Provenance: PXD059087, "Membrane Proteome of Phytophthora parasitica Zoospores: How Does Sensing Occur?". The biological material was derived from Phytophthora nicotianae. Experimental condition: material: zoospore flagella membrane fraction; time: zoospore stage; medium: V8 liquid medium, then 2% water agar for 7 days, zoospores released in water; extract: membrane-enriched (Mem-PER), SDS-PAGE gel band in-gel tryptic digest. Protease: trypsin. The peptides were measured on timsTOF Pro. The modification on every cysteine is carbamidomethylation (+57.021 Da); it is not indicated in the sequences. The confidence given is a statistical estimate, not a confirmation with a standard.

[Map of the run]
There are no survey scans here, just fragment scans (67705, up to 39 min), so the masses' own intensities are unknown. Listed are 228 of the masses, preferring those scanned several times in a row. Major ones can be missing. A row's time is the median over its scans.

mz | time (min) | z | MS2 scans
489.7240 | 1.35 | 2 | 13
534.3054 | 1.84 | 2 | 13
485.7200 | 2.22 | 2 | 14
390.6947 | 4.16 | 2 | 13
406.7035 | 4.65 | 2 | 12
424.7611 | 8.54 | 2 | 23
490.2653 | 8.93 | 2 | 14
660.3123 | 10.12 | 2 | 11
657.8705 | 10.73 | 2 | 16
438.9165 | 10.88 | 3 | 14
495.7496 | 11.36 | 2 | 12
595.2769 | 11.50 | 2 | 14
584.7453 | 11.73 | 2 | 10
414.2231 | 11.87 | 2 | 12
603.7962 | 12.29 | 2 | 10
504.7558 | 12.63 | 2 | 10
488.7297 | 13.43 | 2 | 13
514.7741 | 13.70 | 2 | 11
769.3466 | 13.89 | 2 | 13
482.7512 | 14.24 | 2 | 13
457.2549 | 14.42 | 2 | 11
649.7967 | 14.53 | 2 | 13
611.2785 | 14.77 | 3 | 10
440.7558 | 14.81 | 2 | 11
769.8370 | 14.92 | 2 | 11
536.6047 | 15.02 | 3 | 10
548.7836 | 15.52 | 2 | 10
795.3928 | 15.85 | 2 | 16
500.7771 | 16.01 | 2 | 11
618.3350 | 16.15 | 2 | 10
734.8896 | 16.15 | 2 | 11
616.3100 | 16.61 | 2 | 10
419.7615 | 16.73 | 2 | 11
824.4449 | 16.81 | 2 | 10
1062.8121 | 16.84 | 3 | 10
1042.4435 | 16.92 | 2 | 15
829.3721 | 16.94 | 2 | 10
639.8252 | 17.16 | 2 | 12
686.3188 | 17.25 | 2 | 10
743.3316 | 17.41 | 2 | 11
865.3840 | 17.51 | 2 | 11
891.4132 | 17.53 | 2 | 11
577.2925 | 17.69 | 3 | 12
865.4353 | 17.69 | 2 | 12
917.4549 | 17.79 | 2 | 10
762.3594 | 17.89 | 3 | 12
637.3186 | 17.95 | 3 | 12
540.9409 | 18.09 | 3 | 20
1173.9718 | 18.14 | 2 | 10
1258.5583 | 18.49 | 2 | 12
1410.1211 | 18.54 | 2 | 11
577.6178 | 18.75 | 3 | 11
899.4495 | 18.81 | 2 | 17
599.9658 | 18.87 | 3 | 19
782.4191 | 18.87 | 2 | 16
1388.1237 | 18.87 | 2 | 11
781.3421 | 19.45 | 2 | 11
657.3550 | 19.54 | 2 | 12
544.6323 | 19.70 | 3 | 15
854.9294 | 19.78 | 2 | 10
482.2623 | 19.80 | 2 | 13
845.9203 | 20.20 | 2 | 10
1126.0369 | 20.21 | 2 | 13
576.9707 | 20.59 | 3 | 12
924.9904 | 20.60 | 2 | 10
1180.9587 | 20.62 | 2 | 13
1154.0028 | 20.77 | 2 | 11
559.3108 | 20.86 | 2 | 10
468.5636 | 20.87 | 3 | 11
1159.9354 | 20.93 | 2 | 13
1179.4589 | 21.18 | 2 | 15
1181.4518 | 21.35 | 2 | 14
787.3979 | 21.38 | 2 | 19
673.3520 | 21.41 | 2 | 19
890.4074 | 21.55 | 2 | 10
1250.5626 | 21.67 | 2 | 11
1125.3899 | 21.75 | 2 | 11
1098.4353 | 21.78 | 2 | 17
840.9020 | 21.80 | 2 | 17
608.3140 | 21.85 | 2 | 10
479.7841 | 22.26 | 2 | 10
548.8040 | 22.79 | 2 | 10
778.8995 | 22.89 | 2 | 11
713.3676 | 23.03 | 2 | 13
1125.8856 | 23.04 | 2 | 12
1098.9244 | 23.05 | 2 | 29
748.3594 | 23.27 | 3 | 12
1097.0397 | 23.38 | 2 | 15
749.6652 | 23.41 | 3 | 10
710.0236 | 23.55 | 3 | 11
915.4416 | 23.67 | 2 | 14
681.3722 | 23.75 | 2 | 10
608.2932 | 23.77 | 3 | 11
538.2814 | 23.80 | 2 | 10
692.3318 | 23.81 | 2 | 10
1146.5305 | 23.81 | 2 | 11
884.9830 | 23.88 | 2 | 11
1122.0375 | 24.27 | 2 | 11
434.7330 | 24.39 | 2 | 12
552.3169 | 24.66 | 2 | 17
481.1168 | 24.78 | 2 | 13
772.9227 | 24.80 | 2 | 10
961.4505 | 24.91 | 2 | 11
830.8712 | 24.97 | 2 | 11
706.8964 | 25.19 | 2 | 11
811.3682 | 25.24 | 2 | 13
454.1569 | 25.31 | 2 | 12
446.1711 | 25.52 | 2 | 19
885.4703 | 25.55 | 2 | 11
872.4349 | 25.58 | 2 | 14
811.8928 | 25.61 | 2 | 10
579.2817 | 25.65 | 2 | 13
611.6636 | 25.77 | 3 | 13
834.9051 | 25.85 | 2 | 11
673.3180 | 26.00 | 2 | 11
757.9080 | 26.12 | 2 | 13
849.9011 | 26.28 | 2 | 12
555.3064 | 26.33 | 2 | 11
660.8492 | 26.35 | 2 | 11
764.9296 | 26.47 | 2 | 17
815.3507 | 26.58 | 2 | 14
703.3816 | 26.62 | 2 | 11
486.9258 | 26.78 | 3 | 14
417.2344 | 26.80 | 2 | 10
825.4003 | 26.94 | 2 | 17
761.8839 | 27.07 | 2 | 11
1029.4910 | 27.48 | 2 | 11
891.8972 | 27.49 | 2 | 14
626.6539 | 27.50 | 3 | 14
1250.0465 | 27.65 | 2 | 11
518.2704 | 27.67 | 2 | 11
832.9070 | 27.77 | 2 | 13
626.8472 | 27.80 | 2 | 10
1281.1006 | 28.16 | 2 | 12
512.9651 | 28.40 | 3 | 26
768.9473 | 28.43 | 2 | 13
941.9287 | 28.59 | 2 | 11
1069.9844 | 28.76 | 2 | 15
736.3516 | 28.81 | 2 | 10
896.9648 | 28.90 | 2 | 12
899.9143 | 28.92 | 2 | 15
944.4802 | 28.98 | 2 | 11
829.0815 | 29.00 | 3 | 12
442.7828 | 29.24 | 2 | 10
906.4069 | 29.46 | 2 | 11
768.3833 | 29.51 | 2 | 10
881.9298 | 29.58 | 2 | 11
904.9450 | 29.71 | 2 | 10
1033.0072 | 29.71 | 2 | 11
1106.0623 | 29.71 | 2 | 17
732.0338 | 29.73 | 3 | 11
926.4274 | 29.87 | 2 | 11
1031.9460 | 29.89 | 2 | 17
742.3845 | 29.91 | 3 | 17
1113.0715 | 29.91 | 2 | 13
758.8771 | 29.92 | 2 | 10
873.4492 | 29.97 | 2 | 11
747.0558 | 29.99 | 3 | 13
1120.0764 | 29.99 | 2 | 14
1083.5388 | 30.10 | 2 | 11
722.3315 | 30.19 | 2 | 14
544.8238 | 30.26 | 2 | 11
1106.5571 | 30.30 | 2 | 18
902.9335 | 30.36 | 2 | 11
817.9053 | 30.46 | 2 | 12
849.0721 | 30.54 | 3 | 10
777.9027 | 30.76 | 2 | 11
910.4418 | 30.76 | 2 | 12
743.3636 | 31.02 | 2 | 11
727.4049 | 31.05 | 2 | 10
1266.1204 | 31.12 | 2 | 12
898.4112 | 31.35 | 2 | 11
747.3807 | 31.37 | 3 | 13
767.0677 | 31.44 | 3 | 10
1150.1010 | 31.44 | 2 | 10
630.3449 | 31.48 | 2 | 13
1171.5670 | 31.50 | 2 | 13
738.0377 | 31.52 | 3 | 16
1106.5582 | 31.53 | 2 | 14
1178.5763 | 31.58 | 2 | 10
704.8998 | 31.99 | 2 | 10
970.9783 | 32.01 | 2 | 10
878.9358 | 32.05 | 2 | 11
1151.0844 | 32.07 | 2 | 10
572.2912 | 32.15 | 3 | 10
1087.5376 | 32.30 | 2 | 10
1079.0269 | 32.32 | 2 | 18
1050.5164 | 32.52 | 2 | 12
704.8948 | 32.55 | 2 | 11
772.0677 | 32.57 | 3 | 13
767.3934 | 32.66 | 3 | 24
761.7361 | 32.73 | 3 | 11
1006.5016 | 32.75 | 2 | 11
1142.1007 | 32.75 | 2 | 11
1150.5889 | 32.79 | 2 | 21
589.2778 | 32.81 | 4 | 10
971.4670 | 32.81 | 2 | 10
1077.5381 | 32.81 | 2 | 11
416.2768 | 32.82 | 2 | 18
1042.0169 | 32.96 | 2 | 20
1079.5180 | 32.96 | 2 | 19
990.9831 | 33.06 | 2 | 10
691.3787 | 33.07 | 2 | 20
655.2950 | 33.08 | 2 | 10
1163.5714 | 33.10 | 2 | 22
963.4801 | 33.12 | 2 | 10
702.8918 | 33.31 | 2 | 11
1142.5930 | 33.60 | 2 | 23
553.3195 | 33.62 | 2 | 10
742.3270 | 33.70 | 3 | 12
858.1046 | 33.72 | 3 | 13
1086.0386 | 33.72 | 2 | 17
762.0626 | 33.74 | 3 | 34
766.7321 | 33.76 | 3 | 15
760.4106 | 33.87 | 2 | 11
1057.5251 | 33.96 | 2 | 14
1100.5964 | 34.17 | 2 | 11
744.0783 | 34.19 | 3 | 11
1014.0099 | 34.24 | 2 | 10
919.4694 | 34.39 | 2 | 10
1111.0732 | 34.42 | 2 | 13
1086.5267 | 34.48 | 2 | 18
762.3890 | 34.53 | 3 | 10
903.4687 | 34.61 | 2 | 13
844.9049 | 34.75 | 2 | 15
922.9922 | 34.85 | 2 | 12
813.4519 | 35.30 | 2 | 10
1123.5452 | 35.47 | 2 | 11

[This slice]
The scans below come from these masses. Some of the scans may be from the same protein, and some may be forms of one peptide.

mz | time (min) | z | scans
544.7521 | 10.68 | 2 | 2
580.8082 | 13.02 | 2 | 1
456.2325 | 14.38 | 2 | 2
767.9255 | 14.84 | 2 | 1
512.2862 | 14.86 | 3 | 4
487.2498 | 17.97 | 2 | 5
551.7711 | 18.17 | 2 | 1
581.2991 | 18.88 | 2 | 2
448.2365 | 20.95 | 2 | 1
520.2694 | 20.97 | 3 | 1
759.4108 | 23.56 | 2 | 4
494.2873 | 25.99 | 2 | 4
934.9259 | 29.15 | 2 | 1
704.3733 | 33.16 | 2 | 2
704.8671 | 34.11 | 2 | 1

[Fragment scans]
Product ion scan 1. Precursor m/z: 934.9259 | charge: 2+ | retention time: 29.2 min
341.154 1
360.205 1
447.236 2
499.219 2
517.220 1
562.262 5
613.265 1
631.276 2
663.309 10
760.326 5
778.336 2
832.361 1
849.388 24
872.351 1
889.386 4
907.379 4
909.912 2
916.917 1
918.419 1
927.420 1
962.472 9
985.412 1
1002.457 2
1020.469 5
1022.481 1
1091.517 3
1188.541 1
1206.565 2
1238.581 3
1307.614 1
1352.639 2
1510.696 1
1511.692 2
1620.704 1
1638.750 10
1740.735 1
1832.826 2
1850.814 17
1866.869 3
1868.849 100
Matched peaks:
360.205 → y3+ +NAR
447.236 → y4+ +S
562.262 → y5+ +D
663.309 → y6+ +T
849.388 → y7+ +W
962.472 → y8+ +I
1091.517 → y9+ +E
1238.581 → y10+ +F
1352.639 → y11+ +N
1510.696 → y13+ +GT
1638.750 → y14+ +Q
517.220 → b5+
631.276 → b6+ +N
778.336 → b7+ +F
907.379 → b8+ +E
1020.469 → b9+ +I
1206.565 → b10+ +W
1307.614 → b11+ +T
832.361 → y7-NH3+
499.219 → b5-H2O+
613.265 → b6-H2O+
760.326 → b7-H2O+
889.386 → b8-H2O+
1002.457 → b9-H2O+
1188.541 → b10-H2O+
1868.849 → precursor+
1511.692 → y13+ M+1
Suggested sequence: ETQGTNFEIWTDSNAR
Match confidence: 99%
Also possible: -
From: Uncharacterized protein (L914_14636, W2KLU7)

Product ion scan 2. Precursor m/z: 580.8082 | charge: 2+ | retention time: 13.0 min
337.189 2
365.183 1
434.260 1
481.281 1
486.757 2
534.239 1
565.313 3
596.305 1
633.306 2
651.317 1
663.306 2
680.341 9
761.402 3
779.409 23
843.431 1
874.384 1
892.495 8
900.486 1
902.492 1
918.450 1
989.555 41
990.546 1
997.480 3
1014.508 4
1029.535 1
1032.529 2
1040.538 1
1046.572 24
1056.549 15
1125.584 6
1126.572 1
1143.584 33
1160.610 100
Matched peaks:
565.313 → y4+
680.341 → y5+ +D
779.409 → y6+ +V
892.495 → y7+ +I
989.555 → y8+ +P
1046.572 → y9+ +G
481.281 → b5+
596.305 → b6+ +D
1014.508 → b9+ +RFD
761.402 → y6-H2O+
1029.535 → y9-NH3+
365.183 → b4-NH3+
997.480 → b9-NH3+
1160.610 → precursor+
Suggested sequence: NGPIVDRFDK
Match confidence: 99%
Also possible: -
From: Mitochondrial cardiolipin hydrolase (L915_05495, W2LKW9)

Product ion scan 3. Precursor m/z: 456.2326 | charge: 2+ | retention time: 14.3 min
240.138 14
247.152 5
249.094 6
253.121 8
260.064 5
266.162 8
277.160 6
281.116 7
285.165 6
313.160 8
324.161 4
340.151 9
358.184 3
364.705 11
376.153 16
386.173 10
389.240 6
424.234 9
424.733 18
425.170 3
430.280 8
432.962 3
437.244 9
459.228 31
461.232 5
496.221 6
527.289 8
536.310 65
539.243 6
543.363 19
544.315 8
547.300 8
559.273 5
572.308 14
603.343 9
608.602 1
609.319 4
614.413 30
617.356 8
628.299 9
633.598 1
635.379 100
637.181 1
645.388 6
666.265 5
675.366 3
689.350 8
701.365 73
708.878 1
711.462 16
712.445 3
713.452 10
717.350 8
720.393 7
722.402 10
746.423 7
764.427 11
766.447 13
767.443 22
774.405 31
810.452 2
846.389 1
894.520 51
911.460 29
Matched peaks:
389.240 → y3+ +IEK
536.310 → y4+ +F
635.379 → y5+ +V
764.427 → y6+ +E
376.153 → b3+ +M[+15.9949]EV
746.423 → y6-H2O+
459.228 → b4-CH4SO+
572.308 → b5-CH4SO+
249.094 → a2+
424.234 → precursor-CH4SO++
911.460 → precursor+
Suggested sequence: M[+15.9949]EVFIEK
Match confidence: 95%
Also possible: -
From: Uncharacterized protein (L914_14636, W2KLU7)

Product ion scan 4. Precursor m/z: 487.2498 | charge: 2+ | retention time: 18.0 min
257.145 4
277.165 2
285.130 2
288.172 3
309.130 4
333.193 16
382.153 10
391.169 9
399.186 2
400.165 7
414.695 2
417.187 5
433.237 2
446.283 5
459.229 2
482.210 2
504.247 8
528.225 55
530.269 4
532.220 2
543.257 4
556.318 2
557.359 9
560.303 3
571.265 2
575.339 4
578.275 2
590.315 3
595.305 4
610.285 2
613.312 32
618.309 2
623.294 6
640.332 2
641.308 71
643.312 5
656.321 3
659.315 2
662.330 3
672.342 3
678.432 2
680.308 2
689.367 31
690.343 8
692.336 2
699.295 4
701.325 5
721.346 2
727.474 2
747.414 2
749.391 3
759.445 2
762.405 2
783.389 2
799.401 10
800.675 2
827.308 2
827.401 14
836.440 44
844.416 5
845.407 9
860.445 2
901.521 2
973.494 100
Matched peaks:
333.193 → y2+ +WK
446.283 → y3+ +L
689.367 → y5+ +DQ
836.440 → y6+ +F
400.165 → b3+ +HFD
528.225 → b4+ +Q
641.308 → b5+ +L
827.401 → b6+ +W
672.342 → y5-NH3+
382.153 → b3-H2O+
623.294 → b5-H2O+
257.145 → a2+
613.312 → a5+
973.494 → precursor+
504.247 → int FDQL
543.257 → int DQLW
Suggested sequence: HFDQLWK
Match confidence: 90%
Also possible: -
From: Mitochondrial cardiolipin hydrolase (L915_05495, W2LKW9)

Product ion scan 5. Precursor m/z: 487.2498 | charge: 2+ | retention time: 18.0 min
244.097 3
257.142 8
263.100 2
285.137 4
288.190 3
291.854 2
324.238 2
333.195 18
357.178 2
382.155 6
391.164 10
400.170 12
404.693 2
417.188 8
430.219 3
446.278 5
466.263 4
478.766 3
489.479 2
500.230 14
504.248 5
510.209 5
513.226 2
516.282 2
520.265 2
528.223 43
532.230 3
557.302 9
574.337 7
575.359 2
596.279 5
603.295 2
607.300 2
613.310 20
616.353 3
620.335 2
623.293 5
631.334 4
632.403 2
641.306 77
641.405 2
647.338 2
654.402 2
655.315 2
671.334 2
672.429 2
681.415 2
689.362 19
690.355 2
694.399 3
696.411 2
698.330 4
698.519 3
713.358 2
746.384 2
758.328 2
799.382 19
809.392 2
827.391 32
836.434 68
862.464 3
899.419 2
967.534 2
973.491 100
Same precursor as scan 4 and at about the same time. The peaks in common include scan 4's b4+, b5+, b6+, y2+, y3+, y5+ and y6+.
Matched peaks:
333.195 → y2+ +WK
446.278 → y3+ +L
574.337 → y4+ +Q
689.362 → y5+ +D
836.434 → y6+ +F
285.137 → b2+ +HF
528.223 → b4+ +DQ
641.306 → b5+ +L
827.391 → b6+ +W
382.155 → b3-H2O+
510.209 → b4-H2O+
623.293 → b5-H2O+
257.142 → a2+
500.230 → a4+
613.310 → a5+
973.491 → precursor+
357.178 → int DQL
391.164 → int FDQ
504.248 → int FDQL
Suggested sequence: HFDQLWK
Match confidence: 99%
Also possible: -
From: Mitochondrial cardiolipin hydrolase (L915_05495, W2LKW9)

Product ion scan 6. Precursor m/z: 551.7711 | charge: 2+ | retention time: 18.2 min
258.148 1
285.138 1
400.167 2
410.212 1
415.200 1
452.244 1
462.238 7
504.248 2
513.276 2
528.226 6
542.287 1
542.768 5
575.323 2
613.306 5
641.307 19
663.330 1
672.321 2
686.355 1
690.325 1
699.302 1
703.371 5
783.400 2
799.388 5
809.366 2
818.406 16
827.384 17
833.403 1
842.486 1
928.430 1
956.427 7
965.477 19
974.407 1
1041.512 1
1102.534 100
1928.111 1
Matched peaks:
462.238 → y3+ +WEK
575.323 → y4+ +L
703.371 → y5+ +Q
818.406 → y6+ +D
965.477 → y7+ +F
285.138 → b2+ +HF
400.167 → b3+ +D
528.226 → b4+ +Q
641.307 → b5+ +L
827.384 → b6+ +W
956.427 → b7+ +E
258.148 → y2-H2O+
686.355 → y5-NH3+
809.366 → b6-H2O+
799.388 → a6+
928.430 → a7+
542.768 → precursor-H2O++
1102.534 → precursor+
504.248 → int FDQL
Suggested sequence: HFDQLWEK
Match confidence: 99%
Also possible: -
From: a variant or close relative of Mitochondrial cardiolipin hydrolase (L915_05495, W2LKW9)

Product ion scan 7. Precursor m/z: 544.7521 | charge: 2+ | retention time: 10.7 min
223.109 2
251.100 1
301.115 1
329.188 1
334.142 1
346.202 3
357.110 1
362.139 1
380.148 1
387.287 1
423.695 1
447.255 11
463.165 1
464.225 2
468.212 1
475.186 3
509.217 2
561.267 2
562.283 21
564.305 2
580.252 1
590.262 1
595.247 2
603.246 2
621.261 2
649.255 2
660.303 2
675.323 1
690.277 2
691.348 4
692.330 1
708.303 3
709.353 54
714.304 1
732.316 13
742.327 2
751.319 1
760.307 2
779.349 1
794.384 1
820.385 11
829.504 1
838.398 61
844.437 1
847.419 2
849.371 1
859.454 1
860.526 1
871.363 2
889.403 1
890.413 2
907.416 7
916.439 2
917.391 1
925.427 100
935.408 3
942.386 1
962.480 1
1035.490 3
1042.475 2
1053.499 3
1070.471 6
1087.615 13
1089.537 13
Matched peaks:
346.202 → y3+ +QAK
447.255 → y4+ +T
562.283 → y5+ +D
709.353 → y6+ +F
838.398 → y7+ +E
925.427 → y8+ +S
251.100 → b2+ +YS
380.148 → b3+ +E
871.363 → b7+
942.386 → b8+ +A
329.188 → y3-NH3+
691.348 → y6-H2O+
692.330 → y6-NH3+
820.385 → y7-H2O+
907.416 → y8-H2O+
362.139 → b3-H2O+
223.109 → a2+
Suggested sequence: YSEFDTQAK
Match confidence: 99%
Also possible: -
From: Uncharacterized protein (L914_14636, W2KLU7)

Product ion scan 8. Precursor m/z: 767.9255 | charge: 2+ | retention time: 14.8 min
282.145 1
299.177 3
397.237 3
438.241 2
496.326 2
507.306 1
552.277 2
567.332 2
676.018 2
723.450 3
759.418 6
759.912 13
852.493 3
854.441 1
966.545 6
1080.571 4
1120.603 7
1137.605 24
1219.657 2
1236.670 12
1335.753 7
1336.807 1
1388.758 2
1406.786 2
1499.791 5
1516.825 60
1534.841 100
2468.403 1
Matched peaks:
496.326 → y4+
723.450 → y6+ +NL
852.493 → y7+ +E
966.545 → y8+ +N
1080.571 → y9+ +N
1137.605 → y10+ +G
1236.670 → y11+ +V
1335.753 → y12+ +V
1406.786 → y13+ +A
299.177 → b3+ +QAV
1219.657 → y11-NH3+
1388.758 → y13-H2O+
282.145 → b3-NH3+
438.241 → b5-NH3+
552.277 → b6-NH3+
759.418 → precursor-NH3++
1534.841 → precursor+
Suggested sequence: QAVVGNNENLVIHK
Match confidence: 99%
Also possible: -
From: Mitochondrial cardiolipin hydrolase (L915_05495, W2LKW9)

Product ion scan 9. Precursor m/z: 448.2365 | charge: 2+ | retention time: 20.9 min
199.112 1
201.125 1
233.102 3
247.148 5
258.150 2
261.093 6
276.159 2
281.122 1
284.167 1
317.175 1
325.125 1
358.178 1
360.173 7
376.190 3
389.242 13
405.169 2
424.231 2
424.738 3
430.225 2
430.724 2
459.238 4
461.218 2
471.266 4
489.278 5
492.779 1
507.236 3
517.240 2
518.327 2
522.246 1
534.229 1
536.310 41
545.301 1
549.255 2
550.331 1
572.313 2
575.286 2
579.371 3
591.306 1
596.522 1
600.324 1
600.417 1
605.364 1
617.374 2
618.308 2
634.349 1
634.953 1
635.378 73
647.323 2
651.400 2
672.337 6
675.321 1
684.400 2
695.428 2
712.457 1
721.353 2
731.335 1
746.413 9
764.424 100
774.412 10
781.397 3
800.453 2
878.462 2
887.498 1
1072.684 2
Compared with scan 3, this peptide measures about 15.99 Da lighter. The peaks in common include scan 3's y3+, y4+, y5+ and y6+.
Matched peaks:
276.159 → y2+ +EK
389.242 → y3+ +I
536.310 → y4+ +F
635.378 → y5+ +V
764.424 → y6+ +E
261.093 → b2+ +ME
507.236 → b4+ +VF
258.150 → y2-H2O+
617.374 → y5-H2O+
746.413 → y6-H2O+
731.335 → b6-H2O+
247.148 → int VF
358.178 → int EVF-H2O
376.190 → int EVF
Suggested sequence: MEVFIEK
Match confidence: 99%
Also possible: -
From: Uncharacterized protein (L914_14636, W2KLU7)

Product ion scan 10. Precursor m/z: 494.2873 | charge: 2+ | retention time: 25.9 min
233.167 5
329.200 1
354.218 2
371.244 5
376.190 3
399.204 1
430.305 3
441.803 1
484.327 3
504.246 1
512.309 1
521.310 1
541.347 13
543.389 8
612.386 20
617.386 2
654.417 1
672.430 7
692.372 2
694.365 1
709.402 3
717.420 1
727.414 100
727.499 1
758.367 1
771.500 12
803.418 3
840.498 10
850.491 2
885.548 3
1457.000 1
Matched peaks:
371.244 → y3+ +PVR
484.327 → y4+ +I
541.347 → y5+ +G
612.386 → y6+ +A
727.414 → y7+ +D
840.498 → y8+ +I
376.190 → b3+ +FID
504.246 → b5+ +AG
354.218 → y3-NH3+
709.402 → y7-H2O+
233.167 → a2+
Suggested sequence: FIDAGIPVR
Match confidence: 99%
Also possible: -
From: Mitochondrial cardiolipin hydrolase (L915_05495, W2LKW9)
Further peaks fit a co-eluting peptide: TNVEIGILK (2+, m/z 493.80): y4+ 430.305, y5+ 543.389, y6+ 672.430, y7+ 771.500, y8+ 885.548

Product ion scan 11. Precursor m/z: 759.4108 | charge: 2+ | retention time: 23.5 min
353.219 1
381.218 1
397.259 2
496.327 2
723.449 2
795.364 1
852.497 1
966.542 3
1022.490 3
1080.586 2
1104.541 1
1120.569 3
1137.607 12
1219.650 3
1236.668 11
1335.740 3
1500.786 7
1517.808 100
Compared with scan 8, this peptide measures about 17.03 Da lighter. Shared peaks include scan 8's y4+, y6+, y7+, y8+, y9+, y10+, y11+ and y12+.
Matched peaks:
397.259 → y3+ +IHK
496.327 → y4+ +V
723.449 → y6+ +NL
852.497 → y7+ +E
966.542 → y8+ +N
1080.586 → y9+ +N
1137.607 → y10+ +G
1236.668 → y11+ +V
1335.740 → y12+ +V
381.218 → b4+
795.364 → b8+
1022.490 → b10+ +NL
1120.569 → y10-NH3+
1219.650 → y11-NH3+
1104.541 → b11-NH3+
353.219 → a4+
1517.808 → precursor+
Suggested sequence: [-17.0265]-QAVVGNNENLVIHK
Match confidence: 99%
Also possible: -
From: Mitochondrial cardiolipin hydrolase (L915_05495, W2LKW9)

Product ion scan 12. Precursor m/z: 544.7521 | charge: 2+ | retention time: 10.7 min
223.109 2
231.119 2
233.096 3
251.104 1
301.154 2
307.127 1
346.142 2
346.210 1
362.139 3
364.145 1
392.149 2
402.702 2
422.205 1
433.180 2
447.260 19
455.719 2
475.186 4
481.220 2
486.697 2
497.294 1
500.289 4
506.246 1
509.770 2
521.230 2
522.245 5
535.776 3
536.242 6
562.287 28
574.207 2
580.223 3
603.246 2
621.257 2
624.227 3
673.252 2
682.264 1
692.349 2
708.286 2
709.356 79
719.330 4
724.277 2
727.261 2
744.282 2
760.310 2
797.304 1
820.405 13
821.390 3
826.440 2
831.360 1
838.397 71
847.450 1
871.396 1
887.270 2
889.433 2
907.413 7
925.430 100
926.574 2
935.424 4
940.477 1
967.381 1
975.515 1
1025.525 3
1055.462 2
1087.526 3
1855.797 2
The same precursor as scan 7 and at about the same time. The peaks in common include that scan's b2+, y3+, y4+, y5+, y6+, y7+ and y8+.
Matched peaks:
346.210 → y3+ +QAK
447.260 → y4+ +T
562.287 → y5+ +D
709.356 → y6+ +F
838.397 → y7+ +E
925.430 → y8+ +S
251.104 → b2+ +YS
907.413 → y8-H2O+
233.096 → b2-H2O+
362.139 → b3-H2O+
624.227 → b5-H2O+
223.109 → a2+
536.242 → precursor-NH3++
301.154 → int TQA
392.149 → int EFD
Suggested sequence: YSEFDTQAK
Match confidence: 99%
Also possible: -
From: Uncharacterized protein (L914_14636, W2KLU7)

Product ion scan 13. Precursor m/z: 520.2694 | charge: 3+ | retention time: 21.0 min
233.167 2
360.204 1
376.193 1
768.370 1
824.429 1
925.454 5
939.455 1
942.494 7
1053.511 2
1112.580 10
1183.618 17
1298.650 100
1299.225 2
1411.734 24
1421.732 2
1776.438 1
Relative to scan 10, the neutral mass is about 571.23 Da heavier. Recurring here: that scan's b3+. Moved by the same mass: that scan's y5+ to 1112.580 (y10+ here), y6+ to 1183.618 (y11+ here), y7+ to 1298.650 (y12+ here), y8+ to 1411.734 (y13+ here).
Matched peaks:
360.204 → y3+ +NAR
1112.580 → y10+
1183.618 → y11+ +A
1298.650 → y12+ +D
1411.734 → y13+ +I
376.193 → b3+ +FID
925.454 → y8-NH3+
233.167 → a2+
Suggested sequence: FIDAGIPVRDDNAR
Match confidence: 90%
Also possible: -
From: Mitochondrial cardiolipin hydrolase (L915_05495, W2LKW9)

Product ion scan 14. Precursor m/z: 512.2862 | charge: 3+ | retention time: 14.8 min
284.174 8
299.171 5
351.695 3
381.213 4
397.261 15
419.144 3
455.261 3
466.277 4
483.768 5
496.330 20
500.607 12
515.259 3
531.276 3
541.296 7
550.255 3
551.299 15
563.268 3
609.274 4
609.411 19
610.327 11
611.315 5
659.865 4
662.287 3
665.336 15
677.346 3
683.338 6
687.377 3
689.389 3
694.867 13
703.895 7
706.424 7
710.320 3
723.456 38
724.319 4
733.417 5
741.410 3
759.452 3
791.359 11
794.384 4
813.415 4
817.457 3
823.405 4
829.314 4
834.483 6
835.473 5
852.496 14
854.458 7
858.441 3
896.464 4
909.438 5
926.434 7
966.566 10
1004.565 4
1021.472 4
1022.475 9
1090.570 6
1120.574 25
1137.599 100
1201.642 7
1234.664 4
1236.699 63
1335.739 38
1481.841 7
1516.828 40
The same neutral mass as scan 8, at another charge and at about the same time. Recurring here: that scan's b3+, y4+, y6+, y7+, y10+ and y12+.
Matched peaks:
284.174 → y2+ +HK
397.261 → y3+ +I
496.330 → y4+ +V
609.411 → y5+ +L
723.456 → y6+ +N
852.496 → y7+ +E
483.768 → y8++ +N
1137.599 → y10+ +GN
1335.739 → y12+ +VV
703.895 → y13++ +A
299.171 → b3+ +QAV
455.261 → b5+ +VG
683.338 → b7+ +NN
926.434 → b9+ +EN
694.867 → b13++
706.424 → y6-NH3+
834.483 → y7-H2O+
835.473 → y7-NH3+
610.327 → y11-NH3++
659.865 → y12-NH3++
381.213 → b4-NH3+
551.299 → b6-H2O+
665.336 → b7-H2O+
794.384 → b8-H2O+
1022.475 → b10-NH3+
1120.574 → b11-H2O+
1234.664 → b12-NH3+
Suggested sequence: QAVVGNNENLVIHK
Match confidence: 99%
Also possible: -
From: Mitochondrial cardiolipin hydrolase (L915_05495, W2LKW9)

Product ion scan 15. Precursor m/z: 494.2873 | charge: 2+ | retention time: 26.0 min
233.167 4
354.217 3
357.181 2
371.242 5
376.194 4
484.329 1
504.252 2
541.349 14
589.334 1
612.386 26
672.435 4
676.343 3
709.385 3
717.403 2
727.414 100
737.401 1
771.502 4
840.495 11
Same precursor as scan 10 and at about the same time. Shared peaks include scan 10's b3+, b5+, y3+, y4+, y5+, y6+, y7+ and y8+.
Matched peaks:
371.242 → y3+ +PVR
484.329 → y4+ +I
541.349 → y5+ +G
612.386 → y6+ +A
727.414 → y7+ +D
840.495 → y8+ +I
376.194 → b3+ +FID
504.252 → b5+ +AG
354.217 → y3-NH3+
233.167 → a2+
357.181 → int IDAG
Suggested sequence: FIDAGIPVR
Match confidence: 99%
Also possible: -
From: Mitochondrial cardiolipin hydrolase (L915_05495, W2LKW9)

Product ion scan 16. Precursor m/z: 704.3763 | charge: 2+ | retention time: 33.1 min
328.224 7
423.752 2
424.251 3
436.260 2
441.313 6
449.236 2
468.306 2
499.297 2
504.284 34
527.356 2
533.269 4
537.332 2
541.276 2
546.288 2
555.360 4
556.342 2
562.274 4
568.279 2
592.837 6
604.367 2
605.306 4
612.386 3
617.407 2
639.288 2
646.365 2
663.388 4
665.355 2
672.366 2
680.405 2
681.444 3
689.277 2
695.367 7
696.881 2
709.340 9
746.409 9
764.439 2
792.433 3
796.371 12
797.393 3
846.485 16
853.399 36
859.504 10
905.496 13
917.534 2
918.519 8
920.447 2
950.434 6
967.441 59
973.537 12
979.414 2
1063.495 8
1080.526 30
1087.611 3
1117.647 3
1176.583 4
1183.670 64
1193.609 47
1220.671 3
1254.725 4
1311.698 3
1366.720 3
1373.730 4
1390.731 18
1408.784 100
Matched peaks:
562.274 → y4+
709.340 → y5+ +F
796.371 → y6+ +S
853.399 → y7+ +G
967.441 → y8+ +N
1080.526 → y9+ +L
1193.609 → y10+ +L
328.224 → b3+ +TIL
441.313 → b4+ +L
1063.495 → y9-NH3+
1176.583 → y10-NH3+
695.367 → precursor-H2O++
Suggested sequence: TILLNGSFNWSR
Match confidence: 99%
Also possible: -
From: Mitochondrial cardiolipin hydrolase (L915_05495, W2LKW9)
Further peaks fit a co-eluting peptide: GPAPLNLEIPPYK (2+, m/z 704.89): b5+ 436.260, y4+ 504.284, b7+ 663.388, y6+ 746.409, b8+ 792.433, y8+ 973.537, y10+ 1183.670

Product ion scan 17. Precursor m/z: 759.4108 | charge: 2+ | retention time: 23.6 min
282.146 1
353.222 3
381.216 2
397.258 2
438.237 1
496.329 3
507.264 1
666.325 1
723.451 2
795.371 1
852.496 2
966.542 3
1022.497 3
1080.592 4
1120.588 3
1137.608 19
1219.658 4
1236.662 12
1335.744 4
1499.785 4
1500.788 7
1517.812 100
The same precursor as scan 11 and at about the same time. Recurring here: that scan's y3+, y4+, y6+, y7+, y8+, y9+, y10+ and y12+.
Matched peaks:
397.258 → y3+ +IHK
496.329 → y4+ +V
723.451 → y6+ +NL
852.496 → y7+ +E
966.542 → y8+ +N
1080.592 → y9+ +N
1137.608 → y10+ +G
1335.744 → y12+ +VV
282.146 → b3+ +[-17.0265]-QAV
381.216 → b4+ +V
438.237 → b5+ +G
666.325 → b7+ +NN
795.371 → b8+ +E
1022.497 → b10+ +NL
1120.588 → y10-NH3+
1219.658 → y11-NH3+
353.222 → a4+
1517.812 → precursor+
Suggested sequence: [-17.0265]-QAVVGNNENLVIHK
Match confidence: 99%
Also possible: -
From: Mitochondrial cardiolipin hydrolase (L915_05495, W2LKW9)

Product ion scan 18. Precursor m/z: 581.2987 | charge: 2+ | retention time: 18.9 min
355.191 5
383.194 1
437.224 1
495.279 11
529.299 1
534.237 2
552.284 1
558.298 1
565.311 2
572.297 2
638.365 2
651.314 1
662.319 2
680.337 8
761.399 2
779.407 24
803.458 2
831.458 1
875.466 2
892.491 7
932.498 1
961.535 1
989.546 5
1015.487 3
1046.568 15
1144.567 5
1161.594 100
Against scan 2, this peptide measures about 0.98 Da heavier. Shared peaks include that scan's y4+, y5+, y6+, y7+, y8+ and y9+. Moved by the same mass: that scan's b9+ to 1015.487.
Matched peaks:
565.311 → y4+
680.337 → y5+ +D
779.407 → y6+ +V
892.491 → y7+ +I
989.546 → y8+ +P
495.279 → y8++
1046.568 → y9+ +G
383.194 → b4+
1015.487 → b9+
761.399 → y6-H2O+
875.466 → y7-NH3+
572.297 → precursor-H2O++
1161.594 → precursor+
Suggested sequence: N[+0.9840]GPIVDRFDK
Match confidence: 99%
Also possible: -
From: Mitochondrial cardiolipin hydrolase (L915_05495, W2LKW9)

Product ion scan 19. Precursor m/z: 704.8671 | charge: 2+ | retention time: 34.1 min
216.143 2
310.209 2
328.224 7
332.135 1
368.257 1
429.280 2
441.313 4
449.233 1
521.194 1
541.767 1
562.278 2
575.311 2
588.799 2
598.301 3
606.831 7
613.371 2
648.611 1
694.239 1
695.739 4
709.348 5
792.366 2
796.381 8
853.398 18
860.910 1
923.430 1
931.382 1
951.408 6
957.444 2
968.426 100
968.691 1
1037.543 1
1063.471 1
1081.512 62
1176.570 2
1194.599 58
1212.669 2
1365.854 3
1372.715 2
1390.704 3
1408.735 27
Compared with scan 16, the neutral mass is about 0.98 Da heavier. Recurring here: that scan's b3+, b4+, y4+, y5+, y6+ and y7+. Shifted by that mass: scan 16's y8+ to 968.426, y9+ to 1081.512, y10+ to 1194.599.
Matched peaks:
562.278 → y4+
709.348 → y5+ +F
796.381 → y6+ +S
853.398 → y7+ +G
968.426 → y8+ +N[+0.9840]
1081.512 → y9+ +L
1194.599 → y10+ +L
328.224 → b3+ +TIL
441.313 → b4+ +L
951.408 → y8-NH3+
588.799 → y10-H2O++
1408.735 → precursor+
Suggested sequence: TILLN[+0.9840]GSFNWSR
Match confidence: 99%
Also possible: -
From: Mitochondrial cardiolipin hydrolase (L915_05495, W2LKW9)

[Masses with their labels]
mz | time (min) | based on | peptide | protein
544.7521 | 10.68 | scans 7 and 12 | YSEFDTQAK | Uncharacterized protein (W2KLU7)
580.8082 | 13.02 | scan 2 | NGPIVDRFDK | Mitochondrial cardiolipin hydrolase (W2LKW9)
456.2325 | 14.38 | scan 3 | M[+15.9949]EVFIEK | Uncharacterized protein (W2KLU7)
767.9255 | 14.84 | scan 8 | QAVVGNNENLVIHK | Mitochondrial cardiolipin hydrolase (W2LKW9)
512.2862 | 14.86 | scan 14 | QAVVGNNENLVIHK | Mitochondrial cardiolipin hydrolase (W2LKW9)
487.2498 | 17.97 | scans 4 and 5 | HFDQLWK | Mitochondrial cardiolipin hydrolase (W2LKW9)
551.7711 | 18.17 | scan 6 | HFDQLWEK | a variant or close relative of Mitochondrial cardiolipin hydrolase (W2LKW9)
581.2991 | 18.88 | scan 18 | N[+0.9840]GPIVDRFDK | Mitochondrial cardiolipin hydrolase (W2LKW9)
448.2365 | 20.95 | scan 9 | MEVFIEK | Uncharacterized protein (W2KLU7)
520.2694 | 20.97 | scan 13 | FIDAGIPVRDDNAR | Mitochondrial cardiolipin hydrolase (W2LKW9)
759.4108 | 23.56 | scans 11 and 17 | [-17.0265]-QAVVGNNENLVIHK | Mitochondrial cardiolipin hydrolase (W2LKW9)
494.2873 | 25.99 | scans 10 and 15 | FIDAGIPVR | Mitochondrial cardiolipin hydrolase (W2LKW9)
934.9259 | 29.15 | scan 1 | ETQGTNFEIWTDSNAR | Uncharacterized protein (W2KLU7)
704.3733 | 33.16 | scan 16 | TILLNGSFNWSR | Mitochondrial cardiolipin hydrolase (W2LKW9)
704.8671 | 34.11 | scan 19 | TILLN[+0.9840]GSFNWSR | Mitochondrial cardiolipin hydrolase (W2LKW9)

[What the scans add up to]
- Scans 1, 3, 7, 9 and 12: 3 peptides of Uncharacterized protein (L914_14636, W2KLU7). These scans cover residues 114-138 and 163-169 of its 312 residues.
- Scans 2, 4, 5, 6, 8, 10, 11, 13, 14, 15, 16, 17, 18 and 19: 7 peptides of Mitochondrial cardiolipin hydrolase (L915_05495, W2LKW9) or of its close relatives.